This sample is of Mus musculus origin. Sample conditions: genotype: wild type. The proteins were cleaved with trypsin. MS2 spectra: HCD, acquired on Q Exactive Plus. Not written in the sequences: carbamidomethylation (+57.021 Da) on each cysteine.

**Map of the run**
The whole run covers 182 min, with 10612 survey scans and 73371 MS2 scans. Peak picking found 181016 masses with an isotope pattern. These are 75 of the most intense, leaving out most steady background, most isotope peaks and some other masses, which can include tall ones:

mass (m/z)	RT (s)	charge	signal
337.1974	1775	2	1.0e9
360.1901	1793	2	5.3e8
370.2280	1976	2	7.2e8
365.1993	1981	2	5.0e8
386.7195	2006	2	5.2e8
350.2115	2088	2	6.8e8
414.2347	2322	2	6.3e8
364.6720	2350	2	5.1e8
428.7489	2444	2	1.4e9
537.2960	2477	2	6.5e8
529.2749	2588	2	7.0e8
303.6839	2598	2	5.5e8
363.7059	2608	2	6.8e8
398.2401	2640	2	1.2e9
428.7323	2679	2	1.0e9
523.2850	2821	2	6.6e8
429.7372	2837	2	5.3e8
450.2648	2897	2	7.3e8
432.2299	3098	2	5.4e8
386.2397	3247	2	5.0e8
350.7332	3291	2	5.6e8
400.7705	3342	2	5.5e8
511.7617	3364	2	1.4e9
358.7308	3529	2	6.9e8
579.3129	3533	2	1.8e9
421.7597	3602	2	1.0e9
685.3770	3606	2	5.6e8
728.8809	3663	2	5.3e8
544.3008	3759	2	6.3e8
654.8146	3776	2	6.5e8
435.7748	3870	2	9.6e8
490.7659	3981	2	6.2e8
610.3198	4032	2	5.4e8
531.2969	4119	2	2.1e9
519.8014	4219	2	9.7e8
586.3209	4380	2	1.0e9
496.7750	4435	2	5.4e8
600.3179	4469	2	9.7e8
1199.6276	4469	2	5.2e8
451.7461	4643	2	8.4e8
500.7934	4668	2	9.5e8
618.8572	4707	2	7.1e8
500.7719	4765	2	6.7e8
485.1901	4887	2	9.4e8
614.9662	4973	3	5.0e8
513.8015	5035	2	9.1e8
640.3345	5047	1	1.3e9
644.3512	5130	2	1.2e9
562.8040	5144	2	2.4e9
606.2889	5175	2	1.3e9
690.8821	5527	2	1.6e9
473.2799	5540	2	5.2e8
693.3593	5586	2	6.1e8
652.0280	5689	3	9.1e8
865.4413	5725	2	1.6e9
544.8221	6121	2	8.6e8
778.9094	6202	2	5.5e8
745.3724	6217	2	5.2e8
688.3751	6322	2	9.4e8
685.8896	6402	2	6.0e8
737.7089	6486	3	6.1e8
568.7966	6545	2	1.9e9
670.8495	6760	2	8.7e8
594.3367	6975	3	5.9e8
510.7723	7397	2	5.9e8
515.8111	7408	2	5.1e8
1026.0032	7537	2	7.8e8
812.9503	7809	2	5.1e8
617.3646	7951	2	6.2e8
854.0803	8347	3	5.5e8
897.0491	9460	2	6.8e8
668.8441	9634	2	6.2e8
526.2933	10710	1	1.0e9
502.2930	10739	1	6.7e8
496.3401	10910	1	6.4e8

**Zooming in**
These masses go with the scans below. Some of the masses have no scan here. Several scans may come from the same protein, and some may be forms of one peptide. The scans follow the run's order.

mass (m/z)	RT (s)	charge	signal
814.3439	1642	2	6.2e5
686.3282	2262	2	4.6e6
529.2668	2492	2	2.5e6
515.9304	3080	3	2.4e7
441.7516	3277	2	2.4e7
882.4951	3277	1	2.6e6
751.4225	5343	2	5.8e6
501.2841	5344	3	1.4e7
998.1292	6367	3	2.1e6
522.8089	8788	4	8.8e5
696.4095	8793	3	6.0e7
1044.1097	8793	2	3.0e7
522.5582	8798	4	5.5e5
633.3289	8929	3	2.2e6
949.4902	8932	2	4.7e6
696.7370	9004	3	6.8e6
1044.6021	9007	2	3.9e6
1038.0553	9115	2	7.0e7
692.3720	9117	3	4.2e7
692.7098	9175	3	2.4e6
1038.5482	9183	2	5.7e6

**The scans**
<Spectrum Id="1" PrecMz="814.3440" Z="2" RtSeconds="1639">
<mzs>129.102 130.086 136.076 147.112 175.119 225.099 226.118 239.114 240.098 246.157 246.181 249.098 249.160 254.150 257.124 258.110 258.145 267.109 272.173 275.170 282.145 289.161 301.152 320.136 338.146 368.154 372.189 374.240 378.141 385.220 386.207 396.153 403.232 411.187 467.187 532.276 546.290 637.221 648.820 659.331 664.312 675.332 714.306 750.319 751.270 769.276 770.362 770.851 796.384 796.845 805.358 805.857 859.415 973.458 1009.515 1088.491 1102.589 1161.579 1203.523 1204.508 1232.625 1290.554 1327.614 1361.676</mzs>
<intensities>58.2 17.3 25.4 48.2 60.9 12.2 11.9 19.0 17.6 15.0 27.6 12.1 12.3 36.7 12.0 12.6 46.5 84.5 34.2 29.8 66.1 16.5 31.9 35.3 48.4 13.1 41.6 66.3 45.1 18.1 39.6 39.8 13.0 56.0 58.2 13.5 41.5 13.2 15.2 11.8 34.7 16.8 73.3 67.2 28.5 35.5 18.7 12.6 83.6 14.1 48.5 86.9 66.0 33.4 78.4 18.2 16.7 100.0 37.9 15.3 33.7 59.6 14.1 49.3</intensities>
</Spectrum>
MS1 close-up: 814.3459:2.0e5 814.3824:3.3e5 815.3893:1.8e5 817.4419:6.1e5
Ranking: {"EAHSDDNPSEGDGAVK": "99%"}
Peak labels:
| m/z | ion |
|---|---|
| 129.102 | y1-H2O |
| 130.086 | y1-NH3 |
| 147.112 | y1 |
| 246.181 | y2 |
| 320.136 | b3-H2O |
| 338.146 | b3 |
| 374.240 | y4 |
| 546.290 | y6 |
| 637.221 | b6-H2O |
| 675.332 | y7 |
| 714.306 | y14²⁺ |
| 751.270 | b7-H2O |
| 769.276 | b7 |
| 859.415 | y9 |
| 973.458 | y10 |
| 1088.491 | y11 |
| 1203.523 | y12 |
| 1290.554 | y13 |

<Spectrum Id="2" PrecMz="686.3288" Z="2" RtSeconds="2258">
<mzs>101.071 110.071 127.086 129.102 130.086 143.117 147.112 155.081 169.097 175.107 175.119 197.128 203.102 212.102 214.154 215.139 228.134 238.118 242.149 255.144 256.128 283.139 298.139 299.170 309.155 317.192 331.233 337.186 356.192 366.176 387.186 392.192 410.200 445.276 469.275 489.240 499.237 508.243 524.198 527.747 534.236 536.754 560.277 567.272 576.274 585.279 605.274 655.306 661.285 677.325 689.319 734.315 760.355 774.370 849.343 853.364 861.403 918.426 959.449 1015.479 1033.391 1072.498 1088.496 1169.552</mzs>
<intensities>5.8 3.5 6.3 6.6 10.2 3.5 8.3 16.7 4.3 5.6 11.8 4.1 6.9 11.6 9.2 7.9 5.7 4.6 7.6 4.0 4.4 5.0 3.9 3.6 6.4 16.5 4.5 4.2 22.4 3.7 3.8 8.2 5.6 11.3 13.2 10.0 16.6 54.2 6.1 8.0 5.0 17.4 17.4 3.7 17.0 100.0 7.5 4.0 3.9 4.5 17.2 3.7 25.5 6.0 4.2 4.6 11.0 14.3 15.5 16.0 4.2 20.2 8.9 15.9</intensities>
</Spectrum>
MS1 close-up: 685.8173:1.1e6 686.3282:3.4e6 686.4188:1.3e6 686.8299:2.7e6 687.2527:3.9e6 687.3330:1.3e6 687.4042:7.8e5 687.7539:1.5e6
Ranking: {"TTPGPGTAQ[+0.9840]AGDAAR": "99%"}
Peak labels:
| m/z | ion |
|---|---|
| 127.086 | int PG-CO |
| 155.081 | int PG |
| 175.107 | a2 |
| 175.119 | y1 |
| 203.102 | b2 |
| 212.102 | int GPG |
| 238.118 | int TPG-H2O |
| 256.128 | int TPG |
| 309.155 | int PGPG |
| 317.192 | y3 |
| 410.200 | int PGPGT |
| 489.240 | y5 |
| 499.237 | y11-H2O²⁺ |
| 508.243 | y11²⁺ |
| 527.747 | y12-H2O²⁺ |
| 536.754 | y12²⁺ |
| 560.277 | y6 |
| 576.274 | y13-H2O²⁺ |
| 585.279 | y13²⁺ |
| 677.325 | parent-H2O²⁺ |
| 689.319 | y7 |
| 760.355 | y8 |
| 861.403 | y9 |
| 918.426 | y10 |
| 1015.479 | y11 |
| 1072.498 | y12 |
| 1169.552 | y13 |

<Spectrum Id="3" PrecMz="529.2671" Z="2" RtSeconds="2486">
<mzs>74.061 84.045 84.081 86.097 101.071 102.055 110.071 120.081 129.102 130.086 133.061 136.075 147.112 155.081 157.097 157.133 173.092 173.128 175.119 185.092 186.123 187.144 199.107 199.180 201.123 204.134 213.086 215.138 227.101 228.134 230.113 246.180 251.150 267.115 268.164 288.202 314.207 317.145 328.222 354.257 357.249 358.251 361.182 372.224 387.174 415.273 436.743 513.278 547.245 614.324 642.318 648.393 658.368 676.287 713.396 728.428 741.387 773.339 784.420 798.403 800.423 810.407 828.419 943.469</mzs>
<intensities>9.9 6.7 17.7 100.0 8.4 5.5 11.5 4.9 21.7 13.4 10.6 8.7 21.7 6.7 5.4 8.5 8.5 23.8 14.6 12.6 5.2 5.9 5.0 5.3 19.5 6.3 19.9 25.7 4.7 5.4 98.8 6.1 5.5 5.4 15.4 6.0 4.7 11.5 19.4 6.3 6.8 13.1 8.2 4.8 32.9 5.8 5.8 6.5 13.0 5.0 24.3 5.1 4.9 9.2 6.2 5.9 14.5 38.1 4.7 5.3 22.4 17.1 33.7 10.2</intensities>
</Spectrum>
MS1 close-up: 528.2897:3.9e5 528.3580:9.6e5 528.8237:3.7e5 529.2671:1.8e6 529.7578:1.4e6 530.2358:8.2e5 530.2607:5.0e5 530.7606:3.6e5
Ranking: {"NRLEEVSPN": "98%"}
Peak labels:
| m/z | ion |
|---|---|
| 84.045 | immonium E-H2O |
| 86.097 | immonium L/I |
| 102.055 | immonium E |
| 133.061 | y1 |
| 213.086 | y2-NH3 |
| 230.113 | y2 |
| 317.145 | y3 |
| 513.278 | b4 |
| 614.324 | a5 |
| 642.318 | b5 |
| 713.396 | a6 |
| 741.387 | b6 |
| 800.423 | a7 |
| 810.407 | b7-H2O |
| 828.419 | b7 |

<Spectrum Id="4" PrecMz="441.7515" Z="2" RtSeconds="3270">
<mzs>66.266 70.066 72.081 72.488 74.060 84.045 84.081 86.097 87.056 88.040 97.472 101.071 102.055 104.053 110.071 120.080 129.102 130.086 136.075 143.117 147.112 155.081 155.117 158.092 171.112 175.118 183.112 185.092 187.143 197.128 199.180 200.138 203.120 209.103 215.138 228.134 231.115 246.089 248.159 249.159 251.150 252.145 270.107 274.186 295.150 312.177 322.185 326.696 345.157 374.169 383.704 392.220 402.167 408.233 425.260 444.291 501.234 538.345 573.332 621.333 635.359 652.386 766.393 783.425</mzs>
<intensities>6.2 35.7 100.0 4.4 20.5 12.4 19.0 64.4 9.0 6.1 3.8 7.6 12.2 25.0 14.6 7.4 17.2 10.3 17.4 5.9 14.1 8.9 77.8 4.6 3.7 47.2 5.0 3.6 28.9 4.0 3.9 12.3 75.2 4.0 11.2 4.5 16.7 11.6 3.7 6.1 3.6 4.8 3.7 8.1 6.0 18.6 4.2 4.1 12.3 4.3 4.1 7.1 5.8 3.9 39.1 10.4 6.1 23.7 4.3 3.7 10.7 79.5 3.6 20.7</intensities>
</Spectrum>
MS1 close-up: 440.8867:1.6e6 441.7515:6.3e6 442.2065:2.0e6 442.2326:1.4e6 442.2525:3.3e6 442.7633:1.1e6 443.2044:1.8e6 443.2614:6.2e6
Ranking: {"VMNILHR": "99%"}
Peak labels:
| m/z | ion |
|---|---|
| 72.081 | immonium V |
| 86.097 | immonium L/I |
| 87.056 | immonium N |
| 104.053 | immonium M |
| 110.071 | immonium H |
| 158.092 | y1-NH3 |
| 175.118 | y1 |
| 200.138 | int NI-CO |
| 203.120 | a2 |
| 228.134 | int NI |
| 231.115 | b2 |
| 246.089 | int MN |
| 251.150 | int LH |
| 295.150 | y2-NH3 |
| 312.177 | y2 |
| 326.696 | y5²⁺ |
| 345.157 | b3 |
| 383.704 | y6-NH3²⁺ |
| 392.220 | y6²⁺ |
| 408.233 | y3-NH3 |
| 425.260 | y3 |
| 538.345 | y4 |
| 635.359 | y5-NH3 |
| 652.386 | y5 |
| 766.393 | y6-NH3 |
| 783.425 | y6 |

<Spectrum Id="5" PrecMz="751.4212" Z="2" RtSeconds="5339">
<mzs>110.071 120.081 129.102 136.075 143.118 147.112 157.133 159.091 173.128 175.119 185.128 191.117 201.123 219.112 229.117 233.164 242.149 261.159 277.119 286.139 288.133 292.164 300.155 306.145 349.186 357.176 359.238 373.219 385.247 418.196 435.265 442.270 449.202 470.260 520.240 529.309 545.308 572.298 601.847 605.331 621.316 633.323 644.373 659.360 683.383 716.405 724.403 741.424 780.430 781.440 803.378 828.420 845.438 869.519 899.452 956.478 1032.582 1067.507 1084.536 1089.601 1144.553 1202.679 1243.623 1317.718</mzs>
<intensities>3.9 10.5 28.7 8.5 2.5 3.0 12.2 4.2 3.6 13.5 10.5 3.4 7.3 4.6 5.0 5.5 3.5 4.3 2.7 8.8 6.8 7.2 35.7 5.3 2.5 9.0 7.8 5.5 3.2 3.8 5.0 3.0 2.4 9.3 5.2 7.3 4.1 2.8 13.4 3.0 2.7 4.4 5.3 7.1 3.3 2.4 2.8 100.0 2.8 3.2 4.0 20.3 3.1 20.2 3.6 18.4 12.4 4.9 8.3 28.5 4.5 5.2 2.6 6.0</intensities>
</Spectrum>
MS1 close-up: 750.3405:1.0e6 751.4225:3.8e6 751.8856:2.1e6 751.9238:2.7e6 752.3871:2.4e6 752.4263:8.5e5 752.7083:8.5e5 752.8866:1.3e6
Ranking: {"ALDLGYKPGVEAIR": "99%"}
Peak labels:
| m/z | ion |
|---|---|
| 136.075 | immonium Y |
| 157.133 | a2 |
| 175.119 | y1 |
| 185.128 | b2 |
| 201.123 | int LD-CO |
| 229.117 | int LD |
| 286.139 | int DLG |
| 292.164 | int YK |
| 300.155 | b3 |
| 349.186 | int GYK |
| 357.176 | int GVEA |
| 359.238 | y3 |
| 435.265 | y8²⁺ |
| 449.202 | int DLGY |
| 470.260 | b5 |
| 545.308 | y10²⁺ |
| 601.847 | y11²⁺ |
| 605.331 | a6 |
| 633.323 | b6 |
| 644.373 | y6 |
| 659.360 | y12²⁺ |
| 724.403 | y7-NH3 |
| 741.424 | y7 |
| 869.519 | y8 |
| 1032.582 | y9 |
| 1089.601 | y10 |
| 1202.679 | y11 |
| 1317.718 | y12 |

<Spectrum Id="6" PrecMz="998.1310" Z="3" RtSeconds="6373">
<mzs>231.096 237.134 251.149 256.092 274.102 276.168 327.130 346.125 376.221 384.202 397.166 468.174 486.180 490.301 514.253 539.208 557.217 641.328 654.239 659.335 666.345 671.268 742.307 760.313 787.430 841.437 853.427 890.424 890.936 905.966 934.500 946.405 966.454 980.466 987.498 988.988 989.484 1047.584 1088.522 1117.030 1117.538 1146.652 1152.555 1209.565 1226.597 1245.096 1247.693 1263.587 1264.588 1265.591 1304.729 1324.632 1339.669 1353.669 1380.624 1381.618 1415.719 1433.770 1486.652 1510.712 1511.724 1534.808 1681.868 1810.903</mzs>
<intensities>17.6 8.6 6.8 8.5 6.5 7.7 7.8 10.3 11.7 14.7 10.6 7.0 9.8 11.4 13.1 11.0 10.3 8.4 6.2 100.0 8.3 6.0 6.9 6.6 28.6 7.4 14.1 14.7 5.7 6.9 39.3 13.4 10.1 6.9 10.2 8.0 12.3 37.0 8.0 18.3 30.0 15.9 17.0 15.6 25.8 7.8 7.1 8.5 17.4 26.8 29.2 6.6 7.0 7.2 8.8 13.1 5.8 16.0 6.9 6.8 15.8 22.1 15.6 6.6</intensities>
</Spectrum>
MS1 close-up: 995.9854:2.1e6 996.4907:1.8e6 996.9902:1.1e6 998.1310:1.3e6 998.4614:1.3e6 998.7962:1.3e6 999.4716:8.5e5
Ranking: {"TEDGTANAGSDYEFTEGTVIFKPGETQK": "99%"}
Peak labels:
| m/z | ion |
|---|---|
| 231.096 | b2 |
| 256.092 | int DGT-H2O |
| 274.102 | int DGT |
| 276.168 | int FK |
| 346.125 | b3 |
| 376.221 | y3 |
| 486.180 | b5-H2O |
| 557.217 | b6-H2O |
| 641.328 | y6-H2O |
| 659.335 | y6 |
| 671.268 | b7-H2O |
| 742.307 | b8-H2O |
| 760.313 | b8 |
| 787.430 | y7 |
| 841.437 | y15²⁺ |
| 905.966 | y16²⁺ |
| 934.500 | y8 |
| 987.498 | y17²⁺ |
| 1047.584 | y9 |
| 1088.522 | y19²⁺ |
| 1117.030 | y20²⁺ |
| 1117.538 | y20²⁺ iso1 |
| 1146.652 | y10 |
| 1152.555 | y21²⁺ |
| 1209.565 | y22²⁺ |
| 1245.096 | y23²⁺ |
| 1247.693 | y11 |
| 1304.729 | y12 |
| 1381.618 | y26²⁺ |
| 1433.770 | y13 |
| 1534.808 | y14 |
| 1681.868 | y15 |
| 1810.903 | y16 |

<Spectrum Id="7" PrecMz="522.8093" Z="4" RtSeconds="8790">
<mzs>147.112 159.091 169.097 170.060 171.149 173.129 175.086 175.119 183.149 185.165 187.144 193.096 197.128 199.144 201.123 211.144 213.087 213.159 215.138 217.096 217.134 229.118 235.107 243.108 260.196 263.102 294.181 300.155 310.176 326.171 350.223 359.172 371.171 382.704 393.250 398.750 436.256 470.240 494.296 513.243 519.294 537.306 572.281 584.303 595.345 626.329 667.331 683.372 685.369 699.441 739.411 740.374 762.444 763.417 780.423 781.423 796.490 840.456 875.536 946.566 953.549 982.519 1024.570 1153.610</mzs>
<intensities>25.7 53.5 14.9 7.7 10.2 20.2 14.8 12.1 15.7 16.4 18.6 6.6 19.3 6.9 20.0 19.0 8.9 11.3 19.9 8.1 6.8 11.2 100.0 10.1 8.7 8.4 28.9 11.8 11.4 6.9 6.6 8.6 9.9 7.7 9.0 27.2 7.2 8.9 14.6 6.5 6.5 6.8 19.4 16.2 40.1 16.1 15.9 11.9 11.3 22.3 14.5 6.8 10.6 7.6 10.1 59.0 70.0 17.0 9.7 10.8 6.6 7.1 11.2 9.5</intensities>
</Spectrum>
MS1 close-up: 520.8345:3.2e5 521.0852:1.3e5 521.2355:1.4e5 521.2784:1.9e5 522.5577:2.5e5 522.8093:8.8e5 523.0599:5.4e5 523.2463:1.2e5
Ranking: {"LVNQEVLADPLVPPQLTIK selected as M+1": "90%"}
Peak labels:
| m/z | ion |
|---|---|
| 147.112 | y1 |
| 185.165 | a2 |
| 213.159 | b2 |
| 260.196 | y2 |
| 294.181 | int VPP |
| 300.155 | int LAD |
| 310.176 | b3-NH3 |
| 326.171 | int DPL |
| 350.223 | y6²⁺ |
| 398.750 | y7²⁺ |
| 436.256 | int PPQL |
| 537.306 | int PPQLT |
| 584.303 | b5 |
| 683.372 | b6 |
| 699.441 | y6 |
| 796.490 | y7 |
| 982.519 | b9 |

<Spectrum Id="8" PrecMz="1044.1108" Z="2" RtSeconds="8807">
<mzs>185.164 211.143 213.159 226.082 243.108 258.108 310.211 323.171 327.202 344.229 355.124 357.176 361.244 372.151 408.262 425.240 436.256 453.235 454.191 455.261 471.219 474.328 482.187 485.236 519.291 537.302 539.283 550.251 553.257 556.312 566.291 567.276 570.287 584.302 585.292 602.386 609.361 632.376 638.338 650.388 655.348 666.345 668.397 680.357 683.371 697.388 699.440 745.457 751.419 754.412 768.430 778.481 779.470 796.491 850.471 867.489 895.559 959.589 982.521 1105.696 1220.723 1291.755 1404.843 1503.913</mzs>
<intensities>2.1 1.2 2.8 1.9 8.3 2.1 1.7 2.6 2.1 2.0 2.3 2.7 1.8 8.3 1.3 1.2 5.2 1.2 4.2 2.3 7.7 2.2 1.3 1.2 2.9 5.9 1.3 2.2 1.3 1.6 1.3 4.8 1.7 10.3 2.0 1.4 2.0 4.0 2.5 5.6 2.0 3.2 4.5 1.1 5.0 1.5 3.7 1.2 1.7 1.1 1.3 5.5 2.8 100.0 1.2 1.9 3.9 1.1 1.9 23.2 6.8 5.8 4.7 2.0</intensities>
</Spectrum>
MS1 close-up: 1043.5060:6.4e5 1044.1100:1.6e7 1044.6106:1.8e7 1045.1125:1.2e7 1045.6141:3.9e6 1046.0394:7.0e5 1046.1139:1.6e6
Ranking: {"LVNQEVLADPLVPPQLTIK": "99%"}
Peak labels:
| m/z | ion |
|---|---|
| 185.164 | a2 |
| 211.143 | int PL |
| 213.159 | b2 |
| 243.108 | int NQ |
| 258.108 | int QE |
| 310.211 | int PLV |
| 323.171 | int PPQ |
| 327.202 | b3 |
| 357.176 | int QEV |
| 361.244 | y3 |
| 372.151 | int NQE |
| 425.240 | int DPLV |
| 436.256 | int PPQL |
| 455.261 | b4 |
| 471.219 | int VNQE |
| 474.328 | y4 |
| 537.302 | int PPQLT |
| 556.312 | a5 |
| 566.291 | b5-H2O |
| 567.276 | b5-NH3 |
| 584.302 | b5 |
| 602.386 | y5 |
| 632.376 | int PLVPPQ |
| 650.388 | int PPQLTI |
| 666.345 | b6-NH3 |
| 683.371 | b6 |
| 699.440 | y6 |
| 778.481 | y7-H2O |
| 779.470 | y7-NH3 |
| 796.491 | y7 |
| 850.471 | b8-NH3 |
| 867.489 | b8 |
| 895.559 | y8 |
| 982.521 | b9 |
| 1105.696 | y10 |
| 1220.723 | y11 |
| 1291.755 | y12 |
| 1404.843 | y13 |
| 1503.913 | y14 |

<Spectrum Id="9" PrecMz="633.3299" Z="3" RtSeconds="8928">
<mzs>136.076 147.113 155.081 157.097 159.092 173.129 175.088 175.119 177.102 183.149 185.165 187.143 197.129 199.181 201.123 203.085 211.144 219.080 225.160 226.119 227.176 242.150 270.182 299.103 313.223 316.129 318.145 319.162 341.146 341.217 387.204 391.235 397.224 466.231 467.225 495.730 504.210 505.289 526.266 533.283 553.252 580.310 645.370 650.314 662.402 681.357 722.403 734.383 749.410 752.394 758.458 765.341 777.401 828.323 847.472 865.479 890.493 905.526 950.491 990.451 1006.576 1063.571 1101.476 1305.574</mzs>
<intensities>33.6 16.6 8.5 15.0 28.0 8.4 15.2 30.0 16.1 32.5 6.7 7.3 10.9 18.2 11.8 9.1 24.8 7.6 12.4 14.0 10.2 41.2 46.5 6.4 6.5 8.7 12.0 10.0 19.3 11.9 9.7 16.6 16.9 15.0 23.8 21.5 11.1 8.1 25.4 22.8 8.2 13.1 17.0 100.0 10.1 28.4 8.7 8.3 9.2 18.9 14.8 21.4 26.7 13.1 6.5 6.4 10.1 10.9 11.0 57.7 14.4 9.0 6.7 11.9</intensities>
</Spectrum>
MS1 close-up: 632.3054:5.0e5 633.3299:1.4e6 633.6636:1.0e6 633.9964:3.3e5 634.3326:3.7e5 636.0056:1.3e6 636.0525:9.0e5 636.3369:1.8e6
Ranking: {"GVILPIWEPQDPSFGDK": "99%"}
Peak labels:
| m/z | ion |
|---|---|
| 147.113 | y1 |
| 157.097 | b2 |
| 159.092 | immonium W |
| 270.182 | b3 |
| 319.162 | y3 |
| 341.146 | int PQD |
| 397.224 | int PIW |
| 466.231 | y4 |
| 495.730 | y9²⁺ |
| 504.210 | int PSFGD |
| 526.266 | int PIWE |
| 650.314 | y6 |
| 765.341 | y7 |
| 990.451 | y9 |
| 1101.476 | y10-H2O |
| 1305.574 | y11 |

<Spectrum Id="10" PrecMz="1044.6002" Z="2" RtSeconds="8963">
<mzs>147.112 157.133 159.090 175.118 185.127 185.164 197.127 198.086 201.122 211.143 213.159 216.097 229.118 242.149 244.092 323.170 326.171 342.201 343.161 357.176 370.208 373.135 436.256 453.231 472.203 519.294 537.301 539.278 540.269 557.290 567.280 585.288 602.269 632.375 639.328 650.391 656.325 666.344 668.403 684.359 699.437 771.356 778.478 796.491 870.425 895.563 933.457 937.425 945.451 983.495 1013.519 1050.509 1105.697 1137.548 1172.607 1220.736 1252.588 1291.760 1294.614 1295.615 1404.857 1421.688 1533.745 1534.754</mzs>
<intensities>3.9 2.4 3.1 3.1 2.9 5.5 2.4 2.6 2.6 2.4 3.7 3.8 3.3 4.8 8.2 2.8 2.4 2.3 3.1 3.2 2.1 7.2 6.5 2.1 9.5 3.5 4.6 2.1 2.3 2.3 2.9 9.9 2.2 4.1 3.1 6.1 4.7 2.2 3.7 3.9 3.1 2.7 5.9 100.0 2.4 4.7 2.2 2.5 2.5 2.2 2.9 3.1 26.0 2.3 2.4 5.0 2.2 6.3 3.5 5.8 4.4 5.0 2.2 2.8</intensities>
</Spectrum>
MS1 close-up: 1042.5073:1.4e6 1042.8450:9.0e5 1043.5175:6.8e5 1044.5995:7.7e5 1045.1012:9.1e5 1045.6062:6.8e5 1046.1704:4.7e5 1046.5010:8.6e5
Relative to scan 8, the neutral mass is about 0.98 Da heavier. Recurring here: scan 8's b2, y6, y7, y8, y10, y11, y12 and y13. Moved by the same mass: that scan's b5 to 585.288, b6 to 684.359, b9 to 983.495.
Ranking: {"LVN[+0.9840]QEVLADPLVPPQLTIK": "55%", "LVNQ[+0.9840]EVLADPLVPPQLTIK": "40%"}
The doubt is over which residue is modified.
Peak labels (first sequence):
| m/z | ion |
|---|---|
| 147.112 | y1 |
| 157.133 | int LA-CO |
| 185.127 | int LA |
| 185.164 | a2 |
| 197.127 | int VP |
| 201.122 | int EV-CO |
| 211.143 | int PL |
| 213.159 | b2 |
| 216.097 | int N[+0.9840]Q-CO |
| 229.118 | int EV |
| 242.149 | int QL |
| 244.092 | int N[+0.9840]Q |
| 323.170 | int PPQ |
| 326.171 | int DPL |
| 342.201 | int EVL |
| 343.161 | int VN[+0.9840]Q |
| 357.176 | int QEV |
| 373.135 | int N[+0.9840]QE |
| 436.256 | int PPQL |
| 472.203 | int VN[+0.9840]QE |
| 537.301 | int PPQLT |
| 557.290 | a5 |
| 567.280 | b5-H2O |
| 585.288 | b5 |
| 632.375 | int PLVPPQ |
| 650.391 | int PPQLTI |
| 666.344 | b6-H2O |
| 684.359 | b6 |
| 699.437 | y6 |
| 778.478 | y7-H2O |
| 796.491 | y7 |
| 895.563 | y8 |
| 983.495 | b9 |
| 1105.697 | y10 |
| 1220.736 | y11 |
| 1291.760 | y12 |
| 1404.857 | y13 |

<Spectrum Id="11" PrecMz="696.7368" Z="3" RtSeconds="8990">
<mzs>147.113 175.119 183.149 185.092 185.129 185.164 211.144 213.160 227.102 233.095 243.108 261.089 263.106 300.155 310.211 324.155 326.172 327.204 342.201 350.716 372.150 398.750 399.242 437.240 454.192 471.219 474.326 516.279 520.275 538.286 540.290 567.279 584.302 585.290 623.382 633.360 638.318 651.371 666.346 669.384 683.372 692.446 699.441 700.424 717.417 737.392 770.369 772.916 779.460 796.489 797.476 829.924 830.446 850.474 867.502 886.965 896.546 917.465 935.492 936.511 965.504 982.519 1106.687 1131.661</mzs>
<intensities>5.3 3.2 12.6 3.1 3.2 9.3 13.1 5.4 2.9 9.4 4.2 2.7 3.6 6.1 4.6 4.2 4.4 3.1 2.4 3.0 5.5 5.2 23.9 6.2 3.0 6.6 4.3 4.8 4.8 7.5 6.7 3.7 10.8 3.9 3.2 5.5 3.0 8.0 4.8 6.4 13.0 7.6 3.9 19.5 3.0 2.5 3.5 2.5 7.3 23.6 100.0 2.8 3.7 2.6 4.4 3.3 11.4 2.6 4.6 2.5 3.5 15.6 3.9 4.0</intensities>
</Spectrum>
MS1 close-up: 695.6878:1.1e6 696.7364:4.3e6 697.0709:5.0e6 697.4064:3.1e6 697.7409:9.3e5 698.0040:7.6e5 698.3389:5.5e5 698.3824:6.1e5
Relative to scan 8, the neutral mass is about 0.98 Da heavier. The peaks in common include scan 8's b2, b3, b5, b6, b8, b9 and y4. Moved by the same mass: scan 8's y6 to 700.424, y7 to 797.476, y8 to 896.546, y10 to 1106.687.
Ranking: {"LVNQEVLADPLVPPQ[+0.9840]LTIK": "95%"}
Peak labels:
| m/z | ion |
|---|---|
| 147.113 | y1 |
| 183.149 | int PL-CO |
| 185.129 | int LA |
| 185.164 | a2 |
| 211.144 | int PL |
| 213.160 | b2 |
| 227.102 | int PQ[+0.9840] |
| 243.108 | int NQ |
| 300.155 | int LAD |
| 310.211 | int PLV |
| 324.155 | int PPQ[+0.9840] |
| 326.172 | int DPL |
| 327.204 | b3 |
| 342.201 | y6-NH3²⁺ |
| 350.716 | y6²⁺ |
| 372.150 | int NQE |
| 399.242 | y7²⁺ |
| 437.240 | int PPQ[+0.9840]L |
| 471.219 | int VNQE |
| 474.326 | y4 |
| 538.286 | int PPQ[+0.9840]LT |
| 567.279 | b5-NH3 |
| 584.302 | b5 |
| 633.360 | int PLVPPQ[+0.9840] |
| 651.371 | int PPQ[+0.9840]LTI |
| 666.346 | b6-NH3 |
| 683.372 | b6 |
| 700.424 | y6 |
| 779.460 | y7-H2O |
| 797.476 | y7 |
| 850.474 | b8-NH3 |
| 867.502 | b8 |
| 896.546 | y8 |
| 982.519 | b9 |
| 1106.687 | y10 |

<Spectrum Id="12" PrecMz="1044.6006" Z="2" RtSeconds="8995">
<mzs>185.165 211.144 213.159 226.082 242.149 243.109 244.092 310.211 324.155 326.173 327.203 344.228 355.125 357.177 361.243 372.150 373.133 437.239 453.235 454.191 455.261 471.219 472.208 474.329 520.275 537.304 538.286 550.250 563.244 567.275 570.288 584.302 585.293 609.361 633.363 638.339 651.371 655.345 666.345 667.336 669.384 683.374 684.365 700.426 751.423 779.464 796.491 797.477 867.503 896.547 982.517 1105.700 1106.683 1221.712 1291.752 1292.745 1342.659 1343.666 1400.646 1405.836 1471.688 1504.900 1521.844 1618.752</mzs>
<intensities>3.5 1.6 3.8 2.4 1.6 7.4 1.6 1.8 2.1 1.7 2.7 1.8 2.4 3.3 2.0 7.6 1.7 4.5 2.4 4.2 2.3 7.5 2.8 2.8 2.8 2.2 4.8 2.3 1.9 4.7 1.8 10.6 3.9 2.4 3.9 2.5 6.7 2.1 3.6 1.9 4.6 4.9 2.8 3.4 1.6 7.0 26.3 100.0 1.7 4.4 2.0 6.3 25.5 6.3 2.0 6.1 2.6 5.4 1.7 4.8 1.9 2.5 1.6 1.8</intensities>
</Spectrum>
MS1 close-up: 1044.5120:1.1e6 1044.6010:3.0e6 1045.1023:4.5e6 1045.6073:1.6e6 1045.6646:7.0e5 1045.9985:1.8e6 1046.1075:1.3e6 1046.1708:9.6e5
Same neutral mass as scan 11, in a different charge state and at about the same time. The peaks in common include that scan's b6, b8, b9, y4, y6, y7, y8 and y10.
Ranking: {"LVNQEVLADPLVPPQ[+0.9840]LTIK": "95%"}
Peak labels:
| m/z | ion |
|---|---|
| 185.165 | a2 |
| 211.144 | int PL |
| 213.159 | b2 |
| 243.109 | int NQ |
| 310.211 | int PLV |
| 324.155 | int PPQ[+0.9840] |
| 326.173 | int DPL |
| 327.203 | b3 |
| 357.177 | int QEV |
| 361.243 | y3 |
| 372.150 | int NQE |
| 437.239 | int PPQ[+0.9840]L |
| 455.261 | b4 |
| 471.219 | int VNQE |
| 474.329 | y4 |
| 538.286 | int PPQ[+0.9840]LT |
| 567.275 | b5-NH3 |
| 584.302 | b5 |
| 633.363 | int PLVPPQ[+0.9840] |
| 651.371 | int PPQ[+0.9840]LTI |
| 666.345 | b6-NH3 |
| 683.374 | b6 |
| 700.426 | y6 |
| 779.464 | y7-H2O |
| 797.477 | y7 |
| 867.503 | b8 |
| 896.547 | y8 |
| 982.517 | b9 |
| 1106.683 | y10 |
| 1221.712 | y11 |
| 1292.745 | y12 |
| 1405.836 | y13 |
| 1504.900 | y14 |

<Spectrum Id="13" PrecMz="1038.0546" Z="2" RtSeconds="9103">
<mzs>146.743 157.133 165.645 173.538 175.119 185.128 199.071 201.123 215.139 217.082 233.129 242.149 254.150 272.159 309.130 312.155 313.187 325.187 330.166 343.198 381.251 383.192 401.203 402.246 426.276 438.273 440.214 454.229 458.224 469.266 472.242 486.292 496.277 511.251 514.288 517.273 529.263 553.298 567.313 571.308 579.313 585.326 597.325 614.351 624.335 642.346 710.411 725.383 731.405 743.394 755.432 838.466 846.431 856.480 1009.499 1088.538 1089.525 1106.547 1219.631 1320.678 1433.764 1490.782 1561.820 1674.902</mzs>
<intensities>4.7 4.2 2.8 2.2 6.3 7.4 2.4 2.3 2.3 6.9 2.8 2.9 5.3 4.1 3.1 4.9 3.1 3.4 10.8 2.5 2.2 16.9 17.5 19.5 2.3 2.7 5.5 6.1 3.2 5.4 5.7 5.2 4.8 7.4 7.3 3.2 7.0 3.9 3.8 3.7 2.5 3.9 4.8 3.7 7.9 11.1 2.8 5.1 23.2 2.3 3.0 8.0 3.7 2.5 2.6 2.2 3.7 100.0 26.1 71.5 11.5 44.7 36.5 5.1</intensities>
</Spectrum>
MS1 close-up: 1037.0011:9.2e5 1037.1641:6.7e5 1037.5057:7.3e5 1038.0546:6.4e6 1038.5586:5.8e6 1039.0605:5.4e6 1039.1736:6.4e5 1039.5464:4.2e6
Ranking: {"ALSEIAGITLPYDTLDQVR": "99%"}
Peak labels:
| m/z | ion |
|---|---|
| 157.133 | a2 |
| 175.119 | y1 |
| 185.128 | b2 |
| 199.071 | int SE-H2O |
| 201.123 | int LS |
| 215.139 | int IT |
| 217.082 | int SE |
| 242.149 | int IAG |
| 254.150 | b3-H2O |
| 272.159 | b3 |
| 312.155 | int LSE-H2O |
| 330.166 | int LSE |
| 343.198 | int AGIT |
| 383.192 | b4-H2O |
| 401.203 | b4 |
| 402.246 | y3 |
| 458.224 | int TLDQ |
| 486.292 | a5 |
| 496.277 | b5-H2O |
| 514.288 | b5 |
| 517.273 | y4 |
| 567.313 | b6-H2O |
| 585.326 | b6 |
| 614.351 | a7 |
| 624.335 | b7-H2O |
| 642.346 | b7 |
| 731.405 | y6 |
| 755.432 | b8 |
| 838.466 | b9-H2O |
| 846.431 | y7 |
| 856.480 | b9 |
| 1009.499 | y8 |
| 1088.538 | y9-H2O |
| 1089.525 | y9-NH3 |
| 1106.547 | y9 |
| 1219.631 | y10 |
| 1320.678 | y11 |
| 1433.764 | y12 |
| 1490.782 | y13 |
| 1561.820 | y14 |
| 1674.902 | y15 |

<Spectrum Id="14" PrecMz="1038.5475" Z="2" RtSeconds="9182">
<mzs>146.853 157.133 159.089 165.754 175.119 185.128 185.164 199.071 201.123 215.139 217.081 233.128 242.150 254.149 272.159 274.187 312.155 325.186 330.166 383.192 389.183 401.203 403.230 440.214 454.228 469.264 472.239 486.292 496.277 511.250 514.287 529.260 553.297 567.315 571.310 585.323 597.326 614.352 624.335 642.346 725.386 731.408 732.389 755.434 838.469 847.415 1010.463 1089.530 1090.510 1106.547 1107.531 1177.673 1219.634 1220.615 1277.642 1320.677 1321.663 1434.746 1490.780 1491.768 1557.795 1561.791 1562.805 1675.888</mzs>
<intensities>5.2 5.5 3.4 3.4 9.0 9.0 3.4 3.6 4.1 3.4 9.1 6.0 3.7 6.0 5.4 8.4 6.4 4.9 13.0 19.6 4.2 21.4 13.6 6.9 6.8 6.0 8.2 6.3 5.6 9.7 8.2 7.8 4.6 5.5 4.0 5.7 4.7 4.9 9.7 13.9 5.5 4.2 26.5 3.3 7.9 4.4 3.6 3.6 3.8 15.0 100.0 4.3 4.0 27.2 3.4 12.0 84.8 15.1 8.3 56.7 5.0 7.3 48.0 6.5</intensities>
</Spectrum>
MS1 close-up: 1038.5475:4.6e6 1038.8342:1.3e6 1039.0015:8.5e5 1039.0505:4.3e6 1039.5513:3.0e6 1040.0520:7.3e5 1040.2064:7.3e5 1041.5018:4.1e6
Against scan 13, the neutral mass is about 0.99 Da heavier. Shared peaks include scan 13's b2, b3, b4, b5, b6, b7, b8 and y1. Shifted by that mass: that scan's y3 to 403.230, y6 to 732.389, y7 to 847.415, y9 to 1107.531, y10 to 1220.615.
Ranking: {"ALSEIAGITLPYDTLDQ[+0.9840]VR": "99%"}
Peak labels:
| m/z | ion |
|---|---|
| 157.133 | a2 |
| 175.119 | y1 |
| 185.128 | b2 |
| 199.071 | int SE-H2O |
| 201.123 | int LS |
| 215.139 | int IT |
| 217.081 | int SE |
| 242.150 | int IAG |
| 254.149 | b3-H2O |
| 272.159 | b3 |
| 274.187 | y2 |
| 312.155 | int LSE-H2O |
| 330.166 | int LSE |
| 383.192 | b4-H2O |
| 401.203 | b4 |
| 403.230 | y3 |
| 486.292 | a5 |
| 496.277 | b5-H2O |
| 514.287 | b5 |
| 567.315 | b6-H2O |
| 585.323 | b6 |
| 614.352 | a7 |
| 624.335 | b7-H2O |
| 642.346 | b7 |
| 732.389 | y6 |
| 755.434 | b8 |
| 838.469 | b9-H2O |
| 847.415 | y7 |
| 1089.530 | y9-H2O |
| 1090.510 | y9-NH3 |
| 1107.531 | y9 |
| 1220.615 | y10 |
| 1321.663 | y11 |
| 1434.746 | y12 |
| 1491.768 | y13 |
| 1562.805 | y14 |
| 1675.888 | y15 |

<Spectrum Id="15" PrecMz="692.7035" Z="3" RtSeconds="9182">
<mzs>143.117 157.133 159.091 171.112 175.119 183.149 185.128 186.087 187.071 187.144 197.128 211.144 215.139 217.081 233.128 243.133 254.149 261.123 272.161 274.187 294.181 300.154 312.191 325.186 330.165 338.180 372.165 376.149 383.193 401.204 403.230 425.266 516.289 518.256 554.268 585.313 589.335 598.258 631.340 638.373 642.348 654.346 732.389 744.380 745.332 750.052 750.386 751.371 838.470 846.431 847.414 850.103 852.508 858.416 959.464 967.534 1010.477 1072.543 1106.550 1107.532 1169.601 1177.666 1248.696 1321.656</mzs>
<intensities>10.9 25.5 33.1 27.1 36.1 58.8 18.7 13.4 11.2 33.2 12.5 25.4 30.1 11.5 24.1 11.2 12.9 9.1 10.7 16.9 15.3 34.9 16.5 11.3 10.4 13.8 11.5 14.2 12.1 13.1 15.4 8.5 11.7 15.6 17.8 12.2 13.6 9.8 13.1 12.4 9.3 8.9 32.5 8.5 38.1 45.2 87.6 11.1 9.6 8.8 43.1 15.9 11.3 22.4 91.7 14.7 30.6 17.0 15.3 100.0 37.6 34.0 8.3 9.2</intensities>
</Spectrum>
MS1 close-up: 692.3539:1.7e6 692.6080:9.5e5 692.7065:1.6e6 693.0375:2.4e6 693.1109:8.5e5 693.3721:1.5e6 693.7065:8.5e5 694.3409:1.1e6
The same neutral mass as scan 14, at another charge and at about the same time. The peaks in common include scan 14's b7, y1, y2, y3, y6, y7, y9 and y11.
Ranking: {"ALSEIAGITLPYDTLDQ[+0.9840]VR": "99%"}
Peak labels:
| m/z | ion |
|---|---|
| 157.133 | a2 |
| 175.119 | y1 |
| 185.128 | b2 |
| 254.149 | b3-H2O |
| 272.161 | b3 |
| 274.187 | y2 |
| 294.181 | int TLP-H2O |
| 312.191 | int TLP |
| 330.165 | int LSE |
| 376.149 | int PYD |
| 383.193 | b4-H2O |
| 401.204 | b4 |
| 403.230 | y3 |
| 518.256 | y4 |
| 554.268 | y9²⁺ |
| 631.340 | y5 |
| 642.348 | b7 |
| 732.389 | y6 |
| 838.470 | b9-H2O |
| 847.414 | y7 |
| 1010.477 | y8 |
| 1107.532 | y9 |
| 1321.656 | y11 |

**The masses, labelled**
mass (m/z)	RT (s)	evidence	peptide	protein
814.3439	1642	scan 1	EAHSDDNPSEGDGAVK	Arhgef12
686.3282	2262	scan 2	TTPGPGTAQ[+0.9840]AGDAAR	Syngr3
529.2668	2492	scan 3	NRLEEVSPN	Ndufs1
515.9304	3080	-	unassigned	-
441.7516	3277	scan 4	VMNILHR	Ndufs1
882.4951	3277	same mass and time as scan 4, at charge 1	VMNILHR	Ndufs1
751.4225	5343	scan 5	ALDLGYKPGVEAIR	Ndufs1
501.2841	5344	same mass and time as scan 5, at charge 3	ALDLGYKPGVEAIR	Ndufs1
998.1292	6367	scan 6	TEDGTANAGSDYEFTEGTVIFKPGETQK	a variant or close relative of Slc8a1
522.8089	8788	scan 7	LVNQEVLADPLVPPQLTIK selected as M+1	Ndufs1
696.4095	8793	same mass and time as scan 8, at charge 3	LVNQEVLADPLVPPQLTIK	Ndufs1
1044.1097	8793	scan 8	LVNQEVLADPLVPPQLTIK	Ndufs1
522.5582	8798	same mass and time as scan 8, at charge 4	LVNQEVLADPLVPPQLTIK	Ndufs1
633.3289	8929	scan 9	GVILPIWEPQDPSFGDK	Slc8a1
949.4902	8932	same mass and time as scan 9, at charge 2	GVILPIWEPQDPSFGDK	Slc8a1
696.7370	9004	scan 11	LVNQEVLADPLVPPQ[+0.9840]LTIK	Ndufs1
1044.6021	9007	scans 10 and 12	LVNQEVLADPLVPPQ[+0.9840]LTIK	Ndufs1
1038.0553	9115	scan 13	ALSEIAGITLPYDTLDQVR	Ndufs1
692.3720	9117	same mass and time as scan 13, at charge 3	ALSEIAGITLPYDTLDQVR	Ndufs1
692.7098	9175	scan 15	ALSEIAGITLPYDTLDQ[+0.9840]VR	Ndufs1
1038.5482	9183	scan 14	ALSEIAGITLPYDTLDQ[+0.9840]VR	Ndufs1

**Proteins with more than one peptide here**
- Scans 3, 4, 5, 7, 8, 10, 11, 12, 13, 14 and 15: 5 peptides of NADH-ubiquinone oxidoreductase 75 kDa subunit, mitochondrial (Ndufs1, Q91VD9). These scans cover residues 512-518, 525-538, 625-652 and 674-692 of its 727 residues.
- Scans 6 and 9: 2 peptides of Sodium/calcium exchanger 1 (Slc8a1, P70414) or of its close relatives.